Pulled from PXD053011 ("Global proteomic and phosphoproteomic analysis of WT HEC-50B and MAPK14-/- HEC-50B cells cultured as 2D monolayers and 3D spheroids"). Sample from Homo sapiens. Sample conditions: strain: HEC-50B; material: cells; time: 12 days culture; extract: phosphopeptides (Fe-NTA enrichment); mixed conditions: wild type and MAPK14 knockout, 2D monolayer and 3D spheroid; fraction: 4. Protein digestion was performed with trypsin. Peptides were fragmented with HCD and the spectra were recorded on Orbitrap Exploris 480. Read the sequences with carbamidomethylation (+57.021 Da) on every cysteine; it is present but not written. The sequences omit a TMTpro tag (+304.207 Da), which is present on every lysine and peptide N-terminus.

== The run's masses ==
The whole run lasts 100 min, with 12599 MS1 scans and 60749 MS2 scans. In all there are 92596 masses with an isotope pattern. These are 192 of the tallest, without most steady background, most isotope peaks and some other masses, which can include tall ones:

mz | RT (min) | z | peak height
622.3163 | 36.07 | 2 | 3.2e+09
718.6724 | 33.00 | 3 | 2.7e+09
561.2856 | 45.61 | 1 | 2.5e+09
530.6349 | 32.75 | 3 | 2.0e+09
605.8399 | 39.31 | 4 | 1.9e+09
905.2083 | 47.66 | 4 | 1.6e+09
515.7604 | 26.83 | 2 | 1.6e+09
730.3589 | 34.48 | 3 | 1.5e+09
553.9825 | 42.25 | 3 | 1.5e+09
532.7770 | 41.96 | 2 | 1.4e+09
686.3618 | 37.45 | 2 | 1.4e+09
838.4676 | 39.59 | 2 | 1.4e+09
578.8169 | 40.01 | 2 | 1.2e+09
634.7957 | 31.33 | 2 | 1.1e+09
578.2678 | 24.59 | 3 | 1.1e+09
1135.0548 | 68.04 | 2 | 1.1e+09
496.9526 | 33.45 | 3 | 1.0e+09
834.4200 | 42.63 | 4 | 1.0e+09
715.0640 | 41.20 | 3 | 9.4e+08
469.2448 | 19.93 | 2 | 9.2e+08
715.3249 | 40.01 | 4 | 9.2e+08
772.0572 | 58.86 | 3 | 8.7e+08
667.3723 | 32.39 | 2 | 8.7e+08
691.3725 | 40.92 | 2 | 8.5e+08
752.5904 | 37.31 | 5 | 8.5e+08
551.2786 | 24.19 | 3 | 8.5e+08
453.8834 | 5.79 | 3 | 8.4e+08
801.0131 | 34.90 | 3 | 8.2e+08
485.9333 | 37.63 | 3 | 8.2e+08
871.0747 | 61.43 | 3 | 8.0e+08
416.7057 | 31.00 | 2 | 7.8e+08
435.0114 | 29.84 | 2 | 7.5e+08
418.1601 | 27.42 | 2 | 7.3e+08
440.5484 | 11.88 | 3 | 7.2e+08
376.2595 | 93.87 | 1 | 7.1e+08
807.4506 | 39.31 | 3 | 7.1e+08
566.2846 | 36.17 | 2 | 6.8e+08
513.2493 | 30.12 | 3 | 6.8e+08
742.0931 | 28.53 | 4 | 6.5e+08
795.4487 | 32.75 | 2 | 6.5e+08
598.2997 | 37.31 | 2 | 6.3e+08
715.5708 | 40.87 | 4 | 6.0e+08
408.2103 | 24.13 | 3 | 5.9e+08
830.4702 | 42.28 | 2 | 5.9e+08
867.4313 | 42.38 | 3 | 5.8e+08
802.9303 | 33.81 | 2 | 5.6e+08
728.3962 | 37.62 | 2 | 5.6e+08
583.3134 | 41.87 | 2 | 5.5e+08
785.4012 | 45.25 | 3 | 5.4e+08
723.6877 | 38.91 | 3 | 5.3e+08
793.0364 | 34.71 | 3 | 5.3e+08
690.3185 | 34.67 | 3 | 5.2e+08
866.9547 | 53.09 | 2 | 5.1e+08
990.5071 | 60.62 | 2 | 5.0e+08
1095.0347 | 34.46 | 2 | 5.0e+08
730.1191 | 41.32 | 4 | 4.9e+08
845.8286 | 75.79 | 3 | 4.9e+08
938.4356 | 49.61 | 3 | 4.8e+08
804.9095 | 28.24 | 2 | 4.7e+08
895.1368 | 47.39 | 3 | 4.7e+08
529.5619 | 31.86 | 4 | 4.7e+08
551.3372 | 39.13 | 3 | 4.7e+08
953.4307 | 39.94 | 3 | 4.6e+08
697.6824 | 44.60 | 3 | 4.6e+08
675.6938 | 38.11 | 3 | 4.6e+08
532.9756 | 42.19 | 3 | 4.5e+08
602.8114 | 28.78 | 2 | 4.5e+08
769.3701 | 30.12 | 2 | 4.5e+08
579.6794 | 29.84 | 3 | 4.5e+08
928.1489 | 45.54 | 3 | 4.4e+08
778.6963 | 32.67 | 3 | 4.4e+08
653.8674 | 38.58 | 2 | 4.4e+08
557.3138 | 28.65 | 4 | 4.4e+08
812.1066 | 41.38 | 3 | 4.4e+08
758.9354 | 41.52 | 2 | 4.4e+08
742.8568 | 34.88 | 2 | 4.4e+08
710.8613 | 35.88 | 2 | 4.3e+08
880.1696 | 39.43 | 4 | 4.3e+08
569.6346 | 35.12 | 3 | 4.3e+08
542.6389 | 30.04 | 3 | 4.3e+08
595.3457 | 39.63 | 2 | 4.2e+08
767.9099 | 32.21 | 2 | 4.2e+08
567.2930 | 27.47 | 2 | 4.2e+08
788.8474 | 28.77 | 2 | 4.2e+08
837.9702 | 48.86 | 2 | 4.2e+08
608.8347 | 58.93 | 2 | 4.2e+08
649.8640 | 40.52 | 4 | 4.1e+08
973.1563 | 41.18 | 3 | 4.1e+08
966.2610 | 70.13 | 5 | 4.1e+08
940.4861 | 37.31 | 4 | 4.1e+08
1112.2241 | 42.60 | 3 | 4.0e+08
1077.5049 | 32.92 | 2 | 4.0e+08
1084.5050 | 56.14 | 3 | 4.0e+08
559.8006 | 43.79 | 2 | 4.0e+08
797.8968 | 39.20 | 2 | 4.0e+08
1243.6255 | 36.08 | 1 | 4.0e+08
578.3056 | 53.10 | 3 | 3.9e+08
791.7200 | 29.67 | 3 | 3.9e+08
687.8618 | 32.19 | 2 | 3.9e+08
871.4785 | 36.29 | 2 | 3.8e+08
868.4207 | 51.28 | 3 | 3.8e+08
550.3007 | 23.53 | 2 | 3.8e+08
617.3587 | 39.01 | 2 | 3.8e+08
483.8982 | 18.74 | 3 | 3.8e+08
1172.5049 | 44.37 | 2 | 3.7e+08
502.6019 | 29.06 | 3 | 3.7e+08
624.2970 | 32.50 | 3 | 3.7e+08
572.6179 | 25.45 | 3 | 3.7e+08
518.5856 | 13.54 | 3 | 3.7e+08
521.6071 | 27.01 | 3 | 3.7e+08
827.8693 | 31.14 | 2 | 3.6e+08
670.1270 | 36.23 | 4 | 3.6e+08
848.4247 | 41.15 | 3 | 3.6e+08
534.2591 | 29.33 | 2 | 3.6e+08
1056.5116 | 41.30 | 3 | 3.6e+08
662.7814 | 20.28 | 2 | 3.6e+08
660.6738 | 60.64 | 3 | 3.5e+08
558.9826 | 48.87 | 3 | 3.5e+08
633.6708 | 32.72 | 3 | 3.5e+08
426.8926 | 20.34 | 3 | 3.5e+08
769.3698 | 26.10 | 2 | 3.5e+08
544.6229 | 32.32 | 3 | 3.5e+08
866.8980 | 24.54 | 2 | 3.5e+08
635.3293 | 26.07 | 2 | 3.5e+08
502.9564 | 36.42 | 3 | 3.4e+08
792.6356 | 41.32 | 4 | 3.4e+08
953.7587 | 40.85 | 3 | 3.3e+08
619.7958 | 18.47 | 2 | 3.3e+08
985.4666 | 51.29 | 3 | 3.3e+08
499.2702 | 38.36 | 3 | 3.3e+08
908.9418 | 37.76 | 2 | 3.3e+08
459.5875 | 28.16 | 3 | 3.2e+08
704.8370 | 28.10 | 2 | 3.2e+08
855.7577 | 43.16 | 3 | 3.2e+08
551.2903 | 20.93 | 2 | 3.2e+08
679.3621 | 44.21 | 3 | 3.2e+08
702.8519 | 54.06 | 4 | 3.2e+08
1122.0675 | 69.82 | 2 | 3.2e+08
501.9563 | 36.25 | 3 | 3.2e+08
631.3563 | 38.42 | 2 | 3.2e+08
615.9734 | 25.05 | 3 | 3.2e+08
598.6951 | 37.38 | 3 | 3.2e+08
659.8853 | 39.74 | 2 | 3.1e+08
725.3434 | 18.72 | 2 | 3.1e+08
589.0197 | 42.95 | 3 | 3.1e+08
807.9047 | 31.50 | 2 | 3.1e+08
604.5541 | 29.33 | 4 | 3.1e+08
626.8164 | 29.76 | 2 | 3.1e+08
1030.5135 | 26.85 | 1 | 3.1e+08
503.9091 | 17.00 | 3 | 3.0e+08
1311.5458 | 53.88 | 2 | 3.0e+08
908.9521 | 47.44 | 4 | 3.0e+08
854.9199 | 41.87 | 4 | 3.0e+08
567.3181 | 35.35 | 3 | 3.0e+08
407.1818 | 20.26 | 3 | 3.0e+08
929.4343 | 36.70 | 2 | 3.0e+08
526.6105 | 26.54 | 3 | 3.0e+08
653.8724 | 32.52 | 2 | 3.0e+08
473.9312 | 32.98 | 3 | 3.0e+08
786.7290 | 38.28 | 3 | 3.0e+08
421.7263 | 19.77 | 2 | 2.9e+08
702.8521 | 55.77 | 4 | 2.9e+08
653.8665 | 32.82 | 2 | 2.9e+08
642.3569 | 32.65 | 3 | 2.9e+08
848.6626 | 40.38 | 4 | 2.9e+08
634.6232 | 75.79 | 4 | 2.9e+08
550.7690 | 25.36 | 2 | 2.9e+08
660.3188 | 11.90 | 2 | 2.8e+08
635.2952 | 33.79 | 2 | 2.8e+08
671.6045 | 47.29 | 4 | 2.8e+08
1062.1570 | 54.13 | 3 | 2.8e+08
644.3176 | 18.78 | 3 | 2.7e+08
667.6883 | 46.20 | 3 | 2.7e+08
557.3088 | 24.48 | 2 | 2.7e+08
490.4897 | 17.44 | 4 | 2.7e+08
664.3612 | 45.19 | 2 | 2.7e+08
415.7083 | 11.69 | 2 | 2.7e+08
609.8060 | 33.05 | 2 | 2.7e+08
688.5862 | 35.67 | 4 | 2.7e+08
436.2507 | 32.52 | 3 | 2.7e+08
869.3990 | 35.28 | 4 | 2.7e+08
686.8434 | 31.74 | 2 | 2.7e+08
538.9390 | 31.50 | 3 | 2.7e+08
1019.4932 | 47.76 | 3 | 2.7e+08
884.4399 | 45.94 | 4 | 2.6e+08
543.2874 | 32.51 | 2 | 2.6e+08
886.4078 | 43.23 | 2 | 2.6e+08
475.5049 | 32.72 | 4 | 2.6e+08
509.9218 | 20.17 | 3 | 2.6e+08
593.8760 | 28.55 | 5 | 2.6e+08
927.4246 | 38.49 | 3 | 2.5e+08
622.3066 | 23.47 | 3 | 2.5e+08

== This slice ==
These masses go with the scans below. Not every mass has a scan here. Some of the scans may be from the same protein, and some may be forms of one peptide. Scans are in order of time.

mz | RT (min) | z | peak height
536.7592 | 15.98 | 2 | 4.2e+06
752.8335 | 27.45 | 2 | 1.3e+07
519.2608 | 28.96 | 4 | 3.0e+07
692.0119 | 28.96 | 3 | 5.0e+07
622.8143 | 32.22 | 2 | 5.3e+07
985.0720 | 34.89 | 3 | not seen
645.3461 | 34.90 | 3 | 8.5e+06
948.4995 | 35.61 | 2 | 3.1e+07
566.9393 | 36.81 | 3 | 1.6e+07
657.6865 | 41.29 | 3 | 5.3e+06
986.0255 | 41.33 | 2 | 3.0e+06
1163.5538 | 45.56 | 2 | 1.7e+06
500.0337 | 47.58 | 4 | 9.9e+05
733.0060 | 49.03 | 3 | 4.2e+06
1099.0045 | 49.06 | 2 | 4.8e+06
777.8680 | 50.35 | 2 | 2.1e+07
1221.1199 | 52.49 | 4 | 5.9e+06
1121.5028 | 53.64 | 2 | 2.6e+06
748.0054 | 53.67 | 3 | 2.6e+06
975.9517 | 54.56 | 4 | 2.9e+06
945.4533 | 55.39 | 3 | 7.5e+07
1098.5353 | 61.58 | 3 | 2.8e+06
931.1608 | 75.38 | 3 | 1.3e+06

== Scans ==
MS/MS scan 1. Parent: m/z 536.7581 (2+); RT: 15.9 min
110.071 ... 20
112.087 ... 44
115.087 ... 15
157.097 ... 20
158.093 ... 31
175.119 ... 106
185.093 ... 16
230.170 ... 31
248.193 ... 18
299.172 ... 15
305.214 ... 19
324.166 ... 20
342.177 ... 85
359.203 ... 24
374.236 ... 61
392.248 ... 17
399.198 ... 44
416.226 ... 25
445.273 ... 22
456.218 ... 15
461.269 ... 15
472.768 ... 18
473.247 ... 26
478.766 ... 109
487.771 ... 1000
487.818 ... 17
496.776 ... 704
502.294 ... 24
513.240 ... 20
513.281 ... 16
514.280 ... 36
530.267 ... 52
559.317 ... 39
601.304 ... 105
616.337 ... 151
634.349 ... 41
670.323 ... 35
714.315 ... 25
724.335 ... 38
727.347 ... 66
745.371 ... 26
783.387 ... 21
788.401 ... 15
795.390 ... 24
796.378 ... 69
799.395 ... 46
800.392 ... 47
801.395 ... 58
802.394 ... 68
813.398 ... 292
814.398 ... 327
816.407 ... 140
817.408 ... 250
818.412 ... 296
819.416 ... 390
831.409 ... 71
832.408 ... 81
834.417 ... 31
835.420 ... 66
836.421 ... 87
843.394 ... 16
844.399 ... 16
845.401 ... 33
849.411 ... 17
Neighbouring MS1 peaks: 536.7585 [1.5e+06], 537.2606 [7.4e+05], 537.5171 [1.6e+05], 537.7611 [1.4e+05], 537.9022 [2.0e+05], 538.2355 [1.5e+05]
Fragment ions: 175.119 (y1+), 359.203 (y3+), 416.226 (y4+), 473.247 (y5+), 530.267 (y6+), 601.304 (y7+), 714.315 (b5+), 158.093 (y1-NH3+), 342.177 (y3-NH3+), 399.198 (y4-NH3+), 456.218 (y5-NH3+), 513.240 (y6-NH3+), 445.273 (b2-H3PO4+), 502.294 (b3-H3PO4+), 559.317 (b4-H3PO4+), 616.337 (b5-H3PO4+), 487.771 (p-H3PO4++), 112.087 (Imm-R-NH3), 305.214 (whole tag)
Match: S[Phospho]AGGGPSR
Probability: 99%
Source protein: E3 ubiquitin-protein ligase UHRF1 (UHRF1, Q96T88)

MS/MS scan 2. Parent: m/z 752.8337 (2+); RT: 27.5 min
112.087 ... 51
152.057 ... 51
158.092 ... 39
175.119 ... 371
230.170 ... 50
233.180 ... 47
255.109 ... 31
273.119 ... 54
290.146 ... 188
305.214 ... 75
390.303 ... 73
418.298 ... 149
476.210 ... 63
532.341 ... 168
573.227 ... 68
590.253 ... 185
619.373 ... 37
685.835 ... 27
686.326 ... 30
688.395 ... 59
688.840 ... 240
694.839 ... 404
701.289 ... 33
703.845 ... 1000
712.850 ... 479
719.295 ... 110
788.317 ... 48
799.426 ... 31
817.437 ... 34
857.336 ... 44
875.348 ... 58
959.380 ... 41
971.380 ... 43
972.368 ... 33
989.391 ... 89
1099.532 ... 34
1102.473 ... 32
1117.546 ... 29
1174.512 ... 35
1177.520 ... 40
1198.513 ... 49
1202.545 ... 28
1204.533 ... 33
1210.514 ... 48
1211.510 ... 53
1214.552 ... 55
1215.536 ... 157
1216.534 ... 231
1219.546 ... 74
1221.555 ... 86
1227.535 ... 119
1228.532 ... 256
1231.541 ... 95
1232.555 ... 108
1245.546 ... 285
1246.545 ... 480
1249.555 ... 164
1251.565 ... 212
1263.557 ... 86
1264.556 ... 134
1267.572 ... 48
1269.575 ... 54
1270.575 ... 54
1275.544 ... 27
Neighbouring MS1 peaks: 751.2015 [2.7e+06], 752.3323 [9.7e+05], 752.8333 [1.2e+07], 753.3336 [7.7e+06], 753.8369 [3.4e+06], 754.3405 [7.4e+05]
Fragment ions: 175.119 (y1+), 290.146 (y2+), 476.210 (y4+), 590.253 (y5+), 719.295 (y6+), 418.298 (b1+), 532.341 (b2+), 619.373 (b3+), 158.092 (y1-NH3+), 273.119 (y2-NH3+), 573.227 (y5-NH3+), 701.289 (y6-H2O+), 788.317 (y7-H3PO4+), 875.348 (y8-H3PO4+), 989.391 (y9-H3PO4+), 688.395 (b4-H3PO4+), 817.437 (b5-H3PO4+), 1117.546 (b8-H3PO4+), 390.303 (a1+), 703.845 (p-H3PO4++), 112.087 (Imm-R-NH3), 305.214 (whole tag)
Match: LNSS[Phospho]ENGEDR
Probability: 99%
Source protein: Arginine/serine-rich coiled-coil protein 2 (RSRC2, Q7L4I2)

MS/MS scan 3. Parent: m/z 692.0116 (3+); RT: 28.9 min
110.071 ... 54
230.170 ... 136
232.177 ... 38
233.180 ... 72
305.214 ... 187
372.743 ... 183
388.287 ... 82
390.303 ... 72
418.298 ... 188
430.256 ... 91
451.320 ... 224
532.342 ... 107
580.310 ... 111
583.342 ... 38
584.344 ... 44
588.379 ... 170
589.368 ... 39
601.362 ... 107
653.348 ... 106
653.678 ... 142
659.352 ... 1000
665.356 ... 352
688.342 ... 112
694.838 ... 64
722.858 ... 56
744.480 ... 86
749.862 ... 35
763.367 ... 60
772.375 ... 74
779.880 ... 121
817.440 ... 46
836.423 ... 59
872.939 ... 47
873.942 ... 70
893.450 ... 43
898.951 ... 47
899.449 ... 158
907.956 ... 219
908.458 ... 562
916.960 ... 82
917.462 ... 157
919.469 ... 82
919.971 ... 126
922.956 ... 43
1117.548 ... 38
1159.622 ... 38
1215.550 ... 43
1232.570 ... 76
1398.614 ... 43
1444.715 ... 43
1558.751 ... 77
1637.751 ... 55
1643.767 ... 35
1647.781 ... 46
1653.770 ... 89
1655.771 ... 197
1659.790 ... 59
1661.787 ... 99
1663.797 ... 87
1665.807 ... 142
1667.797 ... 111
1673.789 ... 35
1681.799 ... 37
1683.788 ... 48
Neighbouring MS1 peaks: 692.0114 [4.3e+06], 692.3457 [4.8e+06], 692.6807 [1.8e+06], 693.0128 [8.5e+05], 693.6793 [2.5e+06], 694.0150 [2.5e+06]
Compared with scan 2, the neutral mass is about 569.36 Da heavier. The peaks in common include that scan's b1+ and b2+. Shifted by that mass: scan 2's y1+ to 744.480 (y3+ here), y5+ to 1159.622 (y7+ here).
Fragment ions: 451.320 (y1+), 588.379 (y2+), 744.480 (y3+), 372.743 (y3++), 430.256 (y4++), 1159.622 (y7+), 580.310 (y7++), 688.342 (y9++), 418.298 (b1+), 532.342 (b2+), 1444.715 (y10-H3PO4+), 722.858 (y10-H3PO4++), 1558.751 (y11-H3PO4+), 779.880 (y11-H3PO4++), 601.362 (b3-H3PO4+), 817.440 (b5-H3PO4+), 1117.548 (b8-H3PO4+), 1232.570 (b9-H3PO4+), 694.838 (b10-H3PO4++), 763.367 (b11-H3PO4++), 390.303 (a1+), 659.352 (p-H3PO4+++), 110.071 (Imm-H), 305.214 (whole tag)
Match: LNS[Phospho]SENGEDRHK
Probability: 95%
Alternative assignments: LNSS[Phospho]ENGEDRHK (prob. 5%)
These differ only in where the modification sits.
Source protein: Arginine/serine-rich coiled-coil protein 2 (RSRC2, Q7L4I2)

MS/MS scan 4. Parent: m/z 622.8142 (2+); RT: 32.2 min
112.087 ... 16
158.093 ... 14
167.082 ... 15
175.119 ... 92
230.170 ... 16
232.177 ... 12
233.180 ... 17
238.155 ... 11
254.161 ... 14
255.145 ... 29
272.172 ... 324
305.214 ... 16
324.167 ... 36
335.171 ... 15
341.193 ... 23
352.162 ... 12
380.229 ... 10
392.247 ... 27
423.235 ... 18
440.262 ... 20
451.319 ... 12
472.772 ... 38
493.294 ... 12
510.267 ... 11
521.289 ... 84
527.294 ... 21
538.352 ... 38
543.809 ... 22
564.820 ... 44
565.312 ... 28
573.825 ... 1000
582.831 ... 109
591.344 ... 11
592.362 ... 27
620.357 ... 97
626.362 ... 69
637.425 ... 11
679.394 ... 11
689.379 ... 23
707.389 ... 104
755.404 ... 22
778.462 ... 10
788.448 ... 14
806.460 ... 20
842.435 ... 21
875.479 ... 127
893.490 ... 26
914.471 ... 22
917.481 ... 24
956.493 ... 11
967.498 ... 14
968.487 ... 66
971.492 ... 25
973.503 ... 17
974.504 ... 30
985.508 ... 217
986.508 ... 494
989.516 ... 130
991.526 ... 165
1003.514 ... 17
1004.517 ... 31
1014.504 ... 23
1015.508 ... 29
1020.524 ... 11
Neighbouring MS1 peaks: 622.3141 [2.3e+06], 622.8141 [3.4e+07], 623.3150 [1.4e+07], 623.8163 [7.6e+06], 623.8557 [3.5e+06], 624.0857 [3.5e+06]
Fragment ions: 175.119 (y1+), 272.172 (y2+), 392.247 (b1+), 521.289 (b2+), 620.357 (b3+), 707.389 (b4+), 806.460 (b5+), 158.093 (y1-NH3+), 254.161 (y2-H2O+), 255.145 (y2-NH3+), 341.193 (y3-H3PO4+), 440.262 (y4-H3PO4+), 527.294 (y5-H3PO4+), 626.362 (y6-H3PO4+), 755.404 (y7-H3PO4+), 689.379 (b4-H2O+), 788.448 (b5-H2O+), 875.479 (b6-H3PO4+), 493.294 (a2+), 592.362 (a3+), 679.394 (a4+), 778.462 (a5+), 573.825 (p-H3PO4++), 112.087 (Imm-R-NH3), 305.214 (whole tag)
Match: SEVSVS[Phospho]PR
Probability: 99%
Source protein: Arginine/serine-rich coiled-coil protein 2 (RSRC2, Q7L4I2)

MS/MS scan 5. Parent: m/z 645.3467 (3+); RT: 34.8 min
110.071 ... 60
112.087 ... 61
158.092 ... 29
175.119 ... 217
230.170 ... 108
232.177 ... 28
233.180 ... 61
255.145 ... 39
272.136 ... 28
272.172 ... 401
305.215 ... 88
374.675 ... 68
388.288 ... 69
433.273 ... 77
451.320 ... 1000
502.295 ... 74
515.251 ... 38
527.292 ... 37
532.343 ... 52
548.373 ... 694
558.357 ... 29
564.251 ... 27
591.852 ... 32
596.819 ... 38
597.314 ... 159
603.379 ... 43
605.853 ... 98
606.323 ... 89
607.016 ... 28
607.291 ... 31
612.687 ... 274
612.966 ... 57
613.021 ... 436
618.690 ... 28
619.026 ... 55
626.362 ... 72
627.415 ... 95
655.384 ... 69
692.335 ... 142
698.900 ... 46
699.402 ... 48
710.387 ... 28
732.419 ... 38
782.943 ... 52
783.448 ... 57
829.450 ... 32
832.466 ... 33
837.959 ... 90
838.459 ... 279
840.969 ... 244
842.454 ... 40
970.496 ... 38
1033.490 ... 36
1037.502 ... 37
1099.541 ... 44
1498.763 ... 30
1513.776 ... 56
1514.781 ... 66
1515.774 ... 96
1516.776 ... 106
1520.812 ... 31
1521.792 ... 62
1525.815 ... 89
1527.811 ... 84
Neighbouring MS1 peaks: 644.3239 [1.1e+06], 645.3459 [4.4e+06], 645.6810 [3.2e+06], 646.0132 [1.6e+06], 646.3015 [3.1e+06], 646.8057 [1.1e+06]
Fragment ions: 175.119 (y1+), 272.172 (y2+), 605.853 (b5++), 655.384 (b6++), 698.900 (b7++), 158.092 (y1-NH3+), 255.145 (y2-NH3+), 527.292 (y5-H3PO4+), 626.362 (y6-H3PO4+), 970.496 (y9-H3PO4+), 1099.541 (y10-H3PO4+), 782.943 (b9-H3PO4++), 612.687 (p-H3PO4+++), 112.087 (Imm-R-NH3), 305.215 (whole tag), 613.021 (p-H3PO4+++ M+1), 699.402 (b7++ M+1), 783.448 (b9-H3PO4++ M+1)
Match: KEQSEVSVS[Phospho]PR
Probability: 98%
Source protein: Arginine/serine-rich coiled-coil protein 2 (RSRC2, Q7L4I2)

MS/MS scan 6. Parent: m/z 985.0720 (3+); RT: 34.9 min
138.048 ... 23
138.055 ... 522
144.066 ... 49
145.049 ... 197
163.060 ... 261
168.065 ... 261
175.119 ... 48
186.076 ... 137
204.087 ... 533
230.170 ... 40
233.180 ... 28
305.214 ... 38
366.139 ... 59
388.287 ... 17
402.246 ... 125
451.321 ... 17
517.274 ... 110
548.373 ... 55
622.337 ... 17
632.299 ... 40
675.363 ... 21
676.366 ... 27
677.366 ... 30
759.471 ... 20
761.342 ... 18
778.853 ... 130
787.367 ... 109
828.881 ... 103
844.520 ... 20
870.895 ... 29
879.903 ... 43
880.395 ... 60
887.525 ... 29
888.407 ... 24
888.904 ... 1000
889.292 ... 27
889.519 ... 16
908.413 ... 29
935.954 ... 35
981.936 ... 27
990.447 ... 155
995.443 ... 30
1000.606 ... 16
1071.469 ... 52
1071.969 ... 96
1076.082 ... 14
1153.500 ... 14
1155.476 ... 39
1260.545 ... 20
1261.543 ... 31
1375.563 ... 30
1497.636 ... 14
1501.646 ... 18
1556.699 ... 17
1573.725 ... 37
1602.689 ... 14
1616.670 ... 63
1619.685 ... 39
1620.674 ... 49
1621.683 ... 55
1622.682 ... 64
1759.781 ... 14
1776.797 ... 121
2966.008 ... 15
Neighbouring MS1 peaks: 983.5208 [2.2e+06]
Fragment ions: 175.119 (y1+), 402.246 (y3+), 517.274 (y4+), 632.299 (y5+), 761.342 (y6+), 908.413 (y7+), 995.443 (y8+), 1155.476 (y9+), 138.055 (HexNAc fragment), 144.066 (HexNAc fragment), 168.065 (HexNAc-2H2O), 186.076 (HexNAc-H2O), 204.087 (HexNAc), 366.139 (HexHexNAc), 787.367 (Y0++), 888.904 (Y1++), 990.447 (Y2++), 1071.469 (Y3++), 1573.725 (Y0+), 1776.797 (Y1+), 305.214 (whole tag), 1071.969 (Y3++ M+1)
Match: N[Glycan:HexNAc2Hex6]CSFEDDNIR at M+1
Probability: 90%
Source protein: Glucoside xylosyltransferase 1 (GXYLT1, Q4G148)

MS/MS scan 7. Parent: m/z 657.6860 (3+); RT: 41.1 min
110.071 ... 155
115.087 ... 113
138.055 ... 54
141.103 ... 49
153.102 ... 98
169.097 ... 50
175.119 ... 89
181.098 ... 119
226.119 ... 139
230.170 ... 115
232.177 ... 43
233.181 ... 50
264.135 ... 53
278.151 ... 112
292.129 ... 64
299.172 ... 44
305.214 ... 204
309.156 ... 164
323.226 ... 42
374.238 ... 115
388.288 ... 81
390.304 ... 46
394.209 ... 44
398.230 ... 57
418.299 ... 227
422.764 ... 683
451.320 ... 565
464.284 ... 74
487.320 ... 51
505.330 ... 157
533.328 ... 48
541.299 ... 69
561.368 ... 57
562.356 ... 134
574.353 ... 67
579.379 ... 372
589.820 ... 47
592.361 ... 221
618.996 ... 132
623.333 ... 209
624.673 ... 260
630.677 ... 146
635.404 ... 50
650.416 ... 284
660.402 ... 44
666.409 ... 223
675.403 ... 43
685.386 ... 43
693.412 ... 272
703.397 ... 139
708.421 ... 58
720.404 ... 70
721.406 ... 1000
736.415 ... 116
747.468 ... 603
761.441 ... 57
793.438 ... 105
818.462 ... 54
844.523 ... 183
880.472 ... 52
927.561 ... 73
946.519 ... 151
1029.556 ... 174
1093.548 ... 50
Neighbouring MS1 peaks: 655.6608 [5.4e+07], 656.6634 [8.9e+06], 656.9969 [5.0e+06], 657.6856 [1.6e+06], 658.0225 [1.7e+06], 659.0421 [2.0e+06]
Fragment ions: 451.320 (y1+), 579.379 (y2+), 650.416 (y3+), 747.468 (y4+), 374.238 (y4++), 844.523 (y5+), 422.764 (y5++), 418.299 (b1+), 505.330 (b2+), 592.361 (b3+), 721.406 (b4+), 818.462 (b5+), 946.519 (b6+), 561.368 (y2-H2O+), 562.356 (y2-NH3+), 927.561 (y6-H3PO4+), 464.284 (y6-H3PO4++), 487.320 (b2-H2O+), 574.353 (b3-H2O+), 703.397 (b4-H2O+), 1029.556 (b7-H3PO4+), 390.304 (a1+), 693.412 (a4+), 141.103 (internal PA-CO), 169.097 (internal PA), 226.119 (internal PQ), 394.209 (internal PPAQ), 305.214 (whole tag)
Match: LSSEPQT[Phospho]PPAQK
Probability: 99%
Source protein: Microtubule-associated protein 1A (MAP1A, P78559)

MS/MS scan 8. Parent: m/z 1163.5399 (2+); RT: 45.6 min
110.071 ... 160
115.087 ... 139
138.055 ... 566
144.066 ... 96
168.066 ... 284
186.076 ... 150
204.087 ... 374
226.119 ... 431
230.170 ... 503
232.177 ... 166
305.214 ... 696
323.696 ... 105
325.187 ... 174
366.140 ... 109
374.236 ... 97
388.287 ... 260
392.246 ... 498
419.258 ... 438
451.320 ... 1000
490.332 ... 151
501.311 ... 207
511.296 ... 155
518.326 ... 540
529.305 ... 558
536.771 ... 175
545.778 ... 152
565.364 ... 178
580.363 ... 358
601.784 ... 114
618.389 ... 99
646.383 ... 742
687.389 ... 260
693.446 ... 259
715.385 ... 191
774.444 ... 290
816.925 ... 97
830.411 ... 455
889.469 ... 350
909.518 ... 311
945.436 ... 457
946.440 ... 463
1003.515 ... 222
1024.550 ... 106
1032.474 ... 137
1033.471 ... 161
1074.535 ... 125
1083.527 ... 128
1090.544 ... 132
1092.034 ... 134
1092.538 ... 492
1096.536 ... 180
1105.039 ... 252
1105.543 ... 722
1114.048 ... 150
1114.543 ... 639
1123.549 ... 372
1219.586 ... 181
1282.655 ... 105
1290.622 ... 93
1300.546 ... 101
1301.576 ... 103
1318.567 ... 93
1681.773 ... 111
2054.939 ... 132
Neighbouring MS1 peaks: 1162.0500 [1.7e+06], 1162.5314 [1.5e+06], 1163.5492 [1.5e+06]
Fragment ions: 451.320 (y1+), 580.363 (y2+), 693.446 (y3+), 909.518 (y5+), 1024.550 (y6+), 392.246 (b1+), 529.305 (b2+), 715.385 (b3+), 830.411 (b4+), 945.436 (b5+), 1032.474 (b6+), 511.296 (b2-H2O+), 501.311 (a2+), 687.389 (a3+), 110.071 (Imm-H), 305.214 (whole tag), 946.440 (b5+ M+1), 1033.471 (b6+ M+1)
Match: SHWDDSTS[Phospho]DSELEK at M+2
Probability: 70%
Alternative assignments: SHWDDST[Phospho]SDSELEK at M+2 (prob. 20%)
These differ only in where the modification sits.
Source protein: Microtubule-associated protein 1A (MAP1A, P78559)

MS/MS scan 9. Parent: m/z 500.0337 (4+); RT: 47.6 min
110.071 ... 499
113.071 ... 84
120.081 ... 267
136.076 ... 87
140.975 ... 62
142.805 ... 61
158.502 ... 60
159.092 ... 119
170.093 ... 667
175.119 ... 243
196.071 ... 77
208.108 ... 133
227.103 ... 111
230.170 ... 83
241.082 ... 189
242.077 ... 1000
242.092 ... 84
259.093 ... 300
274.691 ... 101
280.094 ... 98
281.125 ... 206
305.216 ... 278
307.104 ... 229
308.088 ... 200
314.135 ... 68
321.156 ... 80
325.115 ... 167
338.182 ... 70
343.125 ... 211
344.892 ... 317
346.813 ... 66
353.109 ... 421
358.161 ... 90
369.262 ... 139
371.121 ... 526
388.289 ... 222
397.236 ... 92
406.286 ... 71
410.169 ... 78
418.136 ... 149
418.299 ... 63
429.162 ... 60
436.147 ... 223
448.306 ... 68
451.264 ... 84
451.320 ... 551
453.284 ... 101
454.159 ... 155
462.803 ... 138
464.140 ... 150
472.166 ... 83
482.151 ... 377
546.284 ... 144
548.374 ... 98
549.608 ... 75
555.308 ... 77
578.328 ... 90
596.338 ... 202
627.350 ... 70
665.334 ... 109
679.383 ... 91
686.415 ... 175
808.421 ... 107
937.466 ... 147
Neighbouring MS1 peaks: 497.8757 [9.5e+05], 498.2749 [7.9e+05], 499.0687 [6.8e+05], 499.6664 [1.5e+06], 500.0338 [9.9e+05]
Fragment ions: 175.119 (y1+), 338.182 (y2+), 451.264 (y3+), 679.383 (y5+), 808.421 (y6+), 937.466 (y7+), 369.262 (b1++), 397.236 (b4+++), 321.156 (y2-NH3+), 110.071 (Imm-H), 136.076 (Imm-Y), 159.092 (Imm-W), 305.216 (whole tag)
Match: KWHEEVEIYR
Probability: 99%
Source protein: Apolipoprotein A-I (APOA1, P15497, Bos taurus), a common contaminant

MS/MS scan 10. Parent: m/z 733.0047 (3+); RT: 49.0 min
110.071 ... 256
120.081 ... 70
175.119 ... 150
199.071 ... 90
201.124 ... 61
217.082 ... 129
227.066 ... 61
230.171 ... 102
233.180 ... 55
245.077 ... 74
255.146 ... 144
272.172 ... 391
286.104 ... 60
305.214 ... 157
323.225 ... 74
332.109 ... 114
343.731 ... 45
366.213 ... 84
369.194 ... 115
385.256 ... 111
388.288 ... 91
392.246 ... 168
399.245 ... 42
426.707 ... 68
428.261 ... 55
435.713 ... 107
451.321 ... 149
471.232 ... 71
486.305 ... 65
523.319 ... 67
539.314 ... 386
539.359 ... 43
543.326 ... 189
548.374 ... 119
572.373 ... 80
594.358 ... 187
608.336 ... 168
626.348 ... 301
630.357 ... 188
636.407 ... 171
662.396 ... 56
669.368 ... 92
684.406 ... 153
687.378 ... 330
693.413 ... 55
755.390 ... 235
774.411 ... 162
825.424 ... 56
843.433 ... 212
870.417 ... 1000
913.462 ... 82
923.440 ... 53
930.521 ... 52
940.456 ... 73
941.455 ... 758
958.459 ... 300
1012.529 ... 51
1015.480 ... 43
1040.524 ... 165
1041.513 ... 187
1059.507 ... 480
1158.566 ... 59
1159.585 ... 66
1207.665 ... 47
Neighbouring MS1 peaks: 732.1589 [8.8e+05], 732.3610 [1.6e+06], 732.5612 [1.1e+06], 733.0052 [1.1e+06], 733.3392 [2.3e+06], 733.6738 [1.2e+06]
Fragment ions: 175.119 (y1+), 272.172 (y2+), 385.256 (y3+), 486.305 (y4+), 543.326 (y5+), 630.357 (y6+), 687.378 (y7+), 774.411 (y8+), 392.246 (b1+), 539.314 (b2+), 626.348 (b3+), 755.390 (b4+), 870.417 (b5+), 941.455 (b6+), 1040.524 (b7+), 255.146 (y2-NH3+), 669.368 (y7-H2O+), 843.433 (y9-H3PO4+), 958.459 (y10-H3PO4+), 1059.507 (y11-H3PO4+), 1158.566 (y12-H3PO4+), 608.336 (b3-H2O+), 923.440 (b6-H2O+), 913.462 (a6+), 1012.529 (a7+), 199.071 (internal SE-H2O), 201.124 (internal VT), 217.082 (internal SE), 227.066 (internal ED-H2O), 245.077 (internal ED), 332.109 (internal SED), 120.081 (Imm-F), 305.214 (whole tag)
Match: SFSEDAVTDS[Phospho]SGSGTLPR
Probability: 95%
Source protein: Inverted formin-2 (INF2, Q27J81)

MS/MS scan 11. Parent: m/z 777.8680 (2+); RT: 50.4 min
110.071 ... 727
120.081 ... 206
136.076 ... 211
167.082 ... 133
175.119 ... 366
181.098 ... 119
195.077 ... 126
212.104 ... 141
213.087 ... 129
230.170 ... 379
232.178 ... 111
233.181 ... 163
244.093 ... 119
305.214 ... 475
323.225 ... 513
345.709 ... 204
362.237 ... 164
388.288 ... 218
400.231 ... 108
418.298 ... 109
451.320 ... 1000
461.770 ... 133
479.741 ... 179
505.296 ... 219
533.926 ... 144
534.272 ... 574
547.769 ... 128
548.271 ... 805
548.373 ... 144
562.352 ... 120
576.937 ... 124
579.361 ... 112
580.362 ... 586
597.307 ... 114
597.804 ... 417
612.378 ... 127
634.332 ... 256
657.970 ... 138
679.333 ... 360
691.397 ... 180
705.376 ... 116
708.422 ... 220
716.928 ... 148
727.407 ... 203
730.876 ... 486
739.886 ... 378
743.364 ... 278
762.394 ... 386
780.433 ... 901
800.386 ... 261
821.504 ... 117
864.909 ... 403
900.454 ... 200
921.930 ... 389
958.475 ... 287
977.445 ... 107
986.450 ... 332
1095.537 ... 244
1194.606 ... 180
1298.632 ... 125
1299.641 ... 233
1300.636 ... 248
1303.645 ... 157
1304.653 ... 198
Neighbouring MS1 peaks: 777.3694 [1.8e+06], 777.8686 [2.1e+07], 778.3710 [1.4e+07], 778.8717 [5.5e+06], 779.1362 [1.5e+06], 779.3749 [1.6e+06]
Fragment ions: 175.119 (y1+), 418.298 (b1+), 562.352 (b3+), 743.364 (b4+), 800.386 (b5+), 305.214 (whole tag)
Match: LSGT[Phospho]GS[Phospho]AGATIR
Probability: 30%
Alternative assignments: LS[Phospho]GTGS[Phospho]AGATIR (prob. 15%); LSGT[Phospho]GSAGAT[Phospho]IR (prob. 10%)
These differ only in where the modification sits.
Source protein: Phosphoglucomutase-1 (PGM1, P36871), if the peptide is right

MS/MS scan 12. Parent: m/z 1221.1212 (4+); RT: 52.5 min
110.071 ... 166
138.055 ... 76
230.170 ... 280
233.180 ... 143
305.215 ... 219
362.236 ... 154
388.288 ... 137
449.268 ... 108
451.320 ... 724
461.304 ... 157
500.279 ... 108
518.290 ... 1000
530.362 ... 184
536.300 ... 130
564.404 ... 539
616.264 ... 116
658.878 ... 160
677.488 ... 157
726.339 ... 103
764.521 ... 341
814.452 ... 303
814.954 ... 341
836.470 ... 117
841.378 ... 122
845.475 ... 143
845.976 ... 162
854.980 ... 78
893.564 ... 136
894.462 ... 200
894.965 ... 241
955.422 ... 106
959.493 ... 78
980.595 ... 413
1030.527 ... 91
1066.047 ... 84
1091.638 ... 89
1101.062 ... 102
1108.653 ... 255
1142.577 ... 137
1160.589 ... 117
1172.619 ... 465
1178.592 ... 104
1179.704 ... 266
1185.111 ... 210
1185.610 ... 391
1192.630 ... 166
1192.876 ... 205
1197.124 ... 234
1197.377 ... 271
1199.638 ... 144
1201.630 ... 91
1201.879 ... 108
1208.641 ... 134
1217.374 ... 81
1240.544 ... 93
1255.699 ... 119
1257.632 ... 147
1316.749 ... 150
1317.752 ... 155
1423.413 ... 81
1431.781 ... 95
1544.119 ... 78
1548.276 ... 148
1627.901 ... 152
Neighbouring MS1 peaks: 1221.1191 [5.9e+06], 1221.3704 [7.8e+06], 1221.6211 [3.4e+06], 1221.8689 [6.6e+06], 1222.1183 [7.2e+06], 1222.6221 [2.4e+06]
Fragment ions: 451.320 (y1+), 564.404 (y2+), 677.488 (y3+), 764.521 (y4+), 893.564 (y5+), 980.595 (y6+), 1108.653 (y7+), 1316.749 (y9+), 658.878 (y9++), 1431.781 (y10+), 1627.901 (y12+), 814.452 (y12++), 1101.062 (y18++), 1185.111 (y20++), 1208.641 (y29+++), 362.236 (b1+), 449.268 (b2+), 616.264 (b3+), 841.378 (b5+), 955.422 (b6+), 894.462 (b11++), 518.290 (b3-H3PO4+), 1160.589 (b9-H3PO4+), 1240.544 (b9-H2O+), 1257.632 (b10-H3PO4+), 845.475 (b11-H3PO4++), 530.362 (internal PK), 110.071 (Imm-H), 305.215 (whole tag), 814.954 (y12++ M+1), 845.976 (b11-H3PO4++ M+1), 894.965 (b11++ M+1), 1185.610 (y20++ M+1), 1317.752 (y9+ M+1)
Match: GSS[Phospho]PQNTTTPKPSVEGQQPAAAAACEPVDHAQSESILK
Probability: 98%
Source protein: Inverted formin-2 (INF2, Q27J81)

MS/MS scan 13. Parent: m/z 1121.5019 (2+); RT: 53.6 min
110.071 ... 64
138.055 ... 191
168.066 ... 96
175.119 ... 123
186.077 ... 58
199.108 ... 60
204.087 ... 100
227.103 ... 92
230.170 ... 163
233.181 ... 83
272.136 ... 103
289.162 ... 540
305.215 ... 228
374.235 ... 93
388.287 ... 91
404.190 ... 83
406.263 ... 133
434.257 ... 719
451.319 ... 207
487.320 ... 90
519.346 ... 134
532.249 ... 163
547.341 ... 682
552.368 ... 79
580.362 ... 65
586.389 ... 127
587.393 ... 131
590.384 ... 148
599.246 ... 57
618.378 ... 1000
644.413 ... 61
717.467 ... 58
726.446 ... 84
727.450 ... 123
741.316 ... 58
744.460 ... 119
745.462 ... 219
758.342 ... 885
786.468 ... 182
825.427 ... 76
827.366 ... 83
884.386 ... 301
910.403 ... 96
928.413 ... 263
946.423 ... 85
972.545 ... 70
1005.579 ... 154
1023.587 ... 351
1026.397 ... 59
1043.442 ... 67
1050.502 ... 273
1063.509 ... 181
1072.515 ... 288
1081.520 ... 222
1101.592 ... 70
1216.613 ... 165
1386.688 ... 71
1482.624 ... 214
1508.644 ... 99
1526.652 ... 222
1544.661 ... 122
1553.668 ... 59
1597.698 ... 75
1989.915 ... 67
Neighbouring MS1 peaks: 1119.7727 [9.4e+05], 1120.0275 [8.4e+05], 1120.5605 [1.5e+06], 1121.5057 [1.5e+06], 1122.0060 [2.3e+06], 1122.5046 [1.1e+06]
Fragment ions: 175.119 (y1+), 289.162 (y2+), 404.190 (y3+), 532.249 (y4+), 758.342 (y6+), 1026.397 (y8+), 434.257 (b1+), 547.341 (b2+), 618.378 (b3+), 786.468 (b5+), 972.545 (b6+), 1101.592 (b7+), 1216.613 (b8+), 272.136 (y2-NH3+), 741.316 (y6-NH3+), 827.366 (y7-H3PO4+), 928.413 (y8-H3PO4+), 1043.442 (y9-H3PO4+), 1526.652 (y13-H3PO4+), 1597.698 (y14-H3PO4+), 1386.688 (b10-H3PO4+), 406.263 (a1+), 519.346 (a2+), 590.384 (a3+), 1072.515 (p-H3PO4++), 199.108 (internal PE-CO), 227.103 (internal PE), 599.246 (internal PAWED), 305.215 (whole tag)
Match: ELAPAWEDTS[Phospho]PEQDNR
Probability: 98%
Source protein: Microtubule-associated protein 1A (MAP1A, P78559)

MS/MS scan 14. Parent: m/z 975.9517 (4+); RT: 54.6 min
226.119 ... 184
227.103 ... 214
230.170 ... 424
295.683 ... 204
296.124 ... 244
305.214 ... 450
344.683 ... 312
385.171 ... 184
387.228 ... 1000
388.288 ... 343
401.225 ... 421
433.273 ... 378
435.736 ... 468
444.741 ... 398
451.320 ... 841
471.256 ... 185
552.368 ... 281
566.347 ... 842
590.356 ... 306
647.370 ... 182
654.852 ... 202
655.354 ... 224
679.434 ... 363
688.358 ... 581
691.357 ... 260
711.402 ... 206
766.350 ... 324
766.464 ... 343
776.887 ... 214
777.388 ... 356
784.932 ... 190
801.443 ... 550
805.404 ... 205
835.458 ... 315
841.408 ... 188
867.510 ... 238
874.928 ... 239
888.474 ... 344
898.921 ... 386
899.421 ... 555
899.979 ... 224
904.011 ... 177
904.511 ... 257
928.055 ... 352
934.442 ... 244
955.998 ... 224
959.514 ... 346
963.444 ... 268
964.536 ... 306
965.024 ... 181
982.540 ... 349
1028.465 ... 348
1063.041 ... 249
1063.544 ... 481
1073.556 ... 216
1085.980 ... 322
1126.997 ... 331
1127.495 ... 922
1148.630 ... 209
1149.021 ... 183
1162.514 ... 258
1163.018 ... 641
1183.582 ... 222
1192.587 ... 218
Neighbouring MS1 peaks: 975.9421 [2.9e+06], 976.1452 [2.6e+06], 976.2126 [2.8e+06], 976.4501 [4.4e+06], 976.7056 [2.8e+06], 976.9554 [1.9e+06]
Fragment ions: 451.320 (y1+), 566.347 (y2+), 679.434 (y3+), 766.464 (y4+), 867.510 (y5+), 982.540 (y6+), 433.273 (b2+), 654.852 (b12++), 776.887 (b14++), 841.408 (b15++), 898.921 (b16++), 963.444 (b17++), 964.536 (y6-H2O+), 1126.997 (b20-H3PO4++), 1162.514 (b21-H3PO4++), 226.119 (internal AGP), 385.171 (internal APES), 305.214 (whole tag), 655.354 (b12++ M+1), 777.388 (b14++ M+1), 899.421 (b16++ M+1), 1163.018 (b21-H3PO4++ M+1)
Match: GARPPAAGPGGDEDEDEEDT[Phospho]APESALDTSLDK
Probability: 80%
Alternative assignments: GARPPAAGPGGDEDEDEEDTAPES[Phospho]ALDTSLDK (prob. 5%)
These differ only in where the modification sits.
Source protein: Inverted formin-2 (INF2, Q27J81)

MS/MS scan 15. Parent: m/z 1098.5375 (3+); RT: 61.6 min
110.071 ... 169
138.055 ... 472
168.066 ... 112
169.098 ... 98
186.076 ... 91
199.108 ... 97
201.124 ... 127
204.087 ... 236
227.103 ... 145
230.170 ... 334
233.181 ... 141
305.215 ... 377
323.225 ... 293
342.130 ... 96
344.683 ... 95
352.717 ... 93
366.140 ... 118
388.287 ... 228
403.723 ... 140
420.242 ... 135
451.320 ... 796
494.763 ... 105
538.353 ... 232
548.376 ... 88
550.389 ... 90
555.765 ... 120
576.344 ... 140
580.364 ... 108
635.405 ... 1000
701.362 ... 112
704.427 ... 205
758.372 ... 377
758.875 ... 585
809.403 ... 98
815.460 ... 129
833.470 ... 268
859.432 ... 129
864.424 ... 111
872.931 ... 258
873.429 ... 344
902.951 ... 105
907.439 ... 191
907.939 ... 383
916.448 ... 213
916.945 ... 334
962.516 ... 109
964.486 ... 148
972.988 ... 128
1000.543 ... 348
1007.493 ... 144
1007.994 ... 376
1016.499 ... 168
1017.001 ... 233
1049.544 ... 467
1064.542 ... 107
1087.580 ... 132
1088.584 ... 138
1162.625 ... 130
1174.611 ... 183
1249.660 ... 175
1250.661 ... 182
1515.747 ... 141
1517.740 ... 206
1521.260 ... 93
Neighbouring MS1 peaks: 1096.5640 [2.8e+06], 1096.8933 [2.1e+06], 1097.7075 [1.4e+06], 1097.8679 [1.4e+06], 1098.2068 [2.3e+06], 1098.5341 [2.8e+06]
Fragment ions: 451.320 (y1+), 538.353 (y2+), 635.405 (y3+), 420.242 (b1+), 576.344 (b2+), 494.763 (b5++), 1087.580 (b6+), 1174.611 (b7+), 1515.747 (b10+), 758.372 (b10++), 872.931 (b12++), 916.448 (b13++), 972.988 (b14++), 1016.499 (b15++), 704.427 (y4-H3PO4+), 352.717 (y4-H3PO4++), 833.470 (y5-H3PO4+), 962.516 (y6-H3PO4+), 1049.544 (y7-H3PO4+), 1162.625 (y8-H3PO4+), 1249.660 (y9-H3PO4+), 864.424 (b12-NH3++), 907.439 (b13-H2O++), 907.939 (b13-NH3++), 964.486 (b14-NH3++), 1007.493 (b15-H2O++), 1007.994 (b15-NH3++), 1064.542 (b16-NH3++), 199.108 (internal PE-CO), 201.124 (internal SL), 227.103 (internal PE), 342.130 (internal PED), 305.215 (whole tag), 758.875 (b10++ M+1), 873.429 (b12++ M+1), 916.945 (b13++ M+1), 1017.001 (b15++ M+1), 1088.584 (b6+ M+1), 1250.661 (y9-H3PO4+ M+1)
Match: DRWPEVSPEDTQSLSLSEES[Phospho]PSK at M+2
Probability: 99%
Source protein: Microtubule-associated protein 1A (MAP1A, P78559)

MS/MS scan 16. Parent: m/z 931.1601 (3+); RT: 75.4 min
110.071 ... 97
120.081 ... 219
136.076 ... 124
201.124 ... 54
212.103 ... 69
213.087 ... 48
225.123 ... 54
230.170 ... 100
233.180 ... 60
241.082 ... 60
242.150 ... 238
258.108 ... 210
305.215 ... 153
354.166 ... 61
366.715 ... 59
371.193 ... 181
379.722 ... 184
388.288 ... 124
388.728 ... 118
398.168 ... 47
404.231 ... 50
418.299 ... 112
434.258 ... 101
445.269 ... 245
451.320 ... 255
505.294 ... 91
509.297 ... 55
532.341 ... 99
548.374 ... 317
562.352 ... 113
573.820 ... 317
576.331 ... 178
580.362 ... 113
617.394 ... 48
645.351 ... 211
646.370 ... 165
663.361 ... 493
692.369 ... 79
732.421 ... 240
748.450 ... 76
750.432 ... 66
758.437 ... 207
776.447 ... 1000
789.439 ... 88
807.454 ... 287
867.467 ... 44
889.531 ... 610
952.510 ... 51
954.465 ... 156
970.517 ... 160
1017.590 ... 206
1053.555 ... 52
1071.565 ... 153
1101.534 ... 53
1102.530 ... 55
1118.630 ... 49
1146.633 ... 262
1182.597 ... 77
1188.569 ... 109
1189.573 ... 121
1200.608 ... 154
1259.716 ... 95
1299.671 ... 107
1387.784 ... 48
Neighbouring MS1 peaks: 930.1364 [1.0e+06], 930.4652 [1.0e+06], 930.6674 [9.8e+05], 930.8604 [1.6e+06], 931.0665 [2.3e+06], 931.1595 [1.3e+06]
Fragment ions: 451.320 (y1+), 580.362 (y2+), 418.299 (b1+), 562.352 (b3+), 807.454 (b6+), 789.439 (b6-H2O+), 136.076 (Imm-Y), 305.215 (whole tag)
Match: LSGTGSAGATIRLY[Phospho]IDSYEK at M+1
Probability: 25%
Alternative assignments: LSGTGSAGATIRLYIDSY[Phospho]EK at M+1 (prob. 20%); LSGTGSAGATIRLYIDS[Phospho]YEK at M+1 (prob. 20%); LSGTGSAGAT[Phospho]IRLYIDSYEK at M+1 (prob. 5%)
These differ only in where the modification sits.
Source protein: Phosphoglucomutase-1 (PGM1, P36871), if the peptide is right

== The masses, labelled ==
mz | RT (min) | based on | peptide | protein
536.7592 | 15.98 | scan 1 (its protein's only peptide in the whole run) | S[Phospho]AGGGPSR | UHRF1 (rests on one peptide)
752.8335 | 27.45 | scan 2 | LNSS[Phospho]ENGEDR | RSRC2
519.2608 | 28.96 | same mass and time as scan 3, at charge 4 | LNS[Phospho]SENGEDRHK (site uncertain) | RSRC2
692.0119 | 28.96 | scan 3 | LNS[Phospho]SENGEDRHK (site uncertain) | RSRC2
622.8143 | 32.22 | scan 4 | SEVSVS[Phospho]PR | RSRC2
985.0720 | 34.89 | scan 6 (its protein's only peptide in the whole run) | N[Glycan:HexNAc2Hex6]CSFEDDNIR at M+1 | GXYLT1 (rests on one peptide)
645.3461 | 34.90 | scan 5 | KEQSEVSVS[Phospho]PR | RSRC2
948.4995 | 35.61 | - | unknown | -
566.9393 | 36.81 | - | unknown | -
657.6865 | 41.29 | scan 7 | LSSEPQT[Phospho]PPAQK | MAP1A
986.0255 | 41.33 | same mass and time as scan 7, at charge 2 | LSSEPQT[Phospho]PPAQK | MAP1A
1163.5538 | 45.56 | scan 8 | SHWDDSTS[Phospho]DSELEK at M+2 (site uncertain) | MAP1A
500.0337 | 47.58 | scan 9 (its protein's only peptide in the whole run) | KWHEEVEIYR | APOA1 of Bos taurus, a contaminant (rests on one peptide)
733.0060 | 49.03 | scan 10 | SFSEDAVTDS[Phospho]SGSGTLPR | INF2
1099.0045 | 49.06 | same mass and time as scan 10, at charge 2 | SFSEDAVTDS[Phospho]SGSGTLPR | INF2
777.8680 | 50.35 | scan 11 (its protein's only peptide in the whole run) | LSGT[Phospho]GS[Phospho]AGATIR (only a guess) | PGM1, if the peptide is right (rests on one peptide)
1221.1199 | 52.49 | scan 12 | GSS[Phospho]PQNTTTPKPSVEGQQPAAAAACEPVDHAQSESILK | INF2
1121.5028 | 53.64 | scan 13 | ELAPAWEDTS[Phospho]PEQDNR | MAP1A
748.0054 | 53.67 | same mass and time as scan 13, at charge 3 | ELAPAWEDTS[Phospho]PEQDNR | MAP1A
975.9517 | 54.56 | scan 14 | GARPPAAGPGGDEDEDEEDT[Phospho]APESALDTSLDK (site uncertain) | INF2
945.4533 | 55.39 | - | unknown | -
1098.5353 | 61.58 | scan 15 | DRWPEVSPEDTQSLSLSEES[Phospho]PSK at M+2 | MAP1A
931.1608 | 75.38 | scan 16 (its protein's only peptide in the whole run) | LSGTGSAGATIRLY[Phospho]IDSYEK at M+1 (only a guess) | PGM1, if the peptide is right (rests on one peptide)

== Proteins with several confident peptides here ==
- Scans 2, 3, 4 and 5: 4 peptides of Arginine/serine-rich coiled-coil protein 2 (RSRC2, Q7L4I2). These scans cover residues 24-34 and 102-113 of its 434 residues.
- Scans 7, 8, 13 and 15: 4 peptides of Microtubule-associated protein 1A (MAP1A, P78559). These scans cover residues 498-509, 1184-1206, 1666-1681 and 2099-2112 of its 2803 residues.
- Scans 10, 12 and 14: 3 peptides of Inverted formin-2 (INF2, Q27J81). These scans cover residues 370-407 and 1160-1209 of its 1249 residues.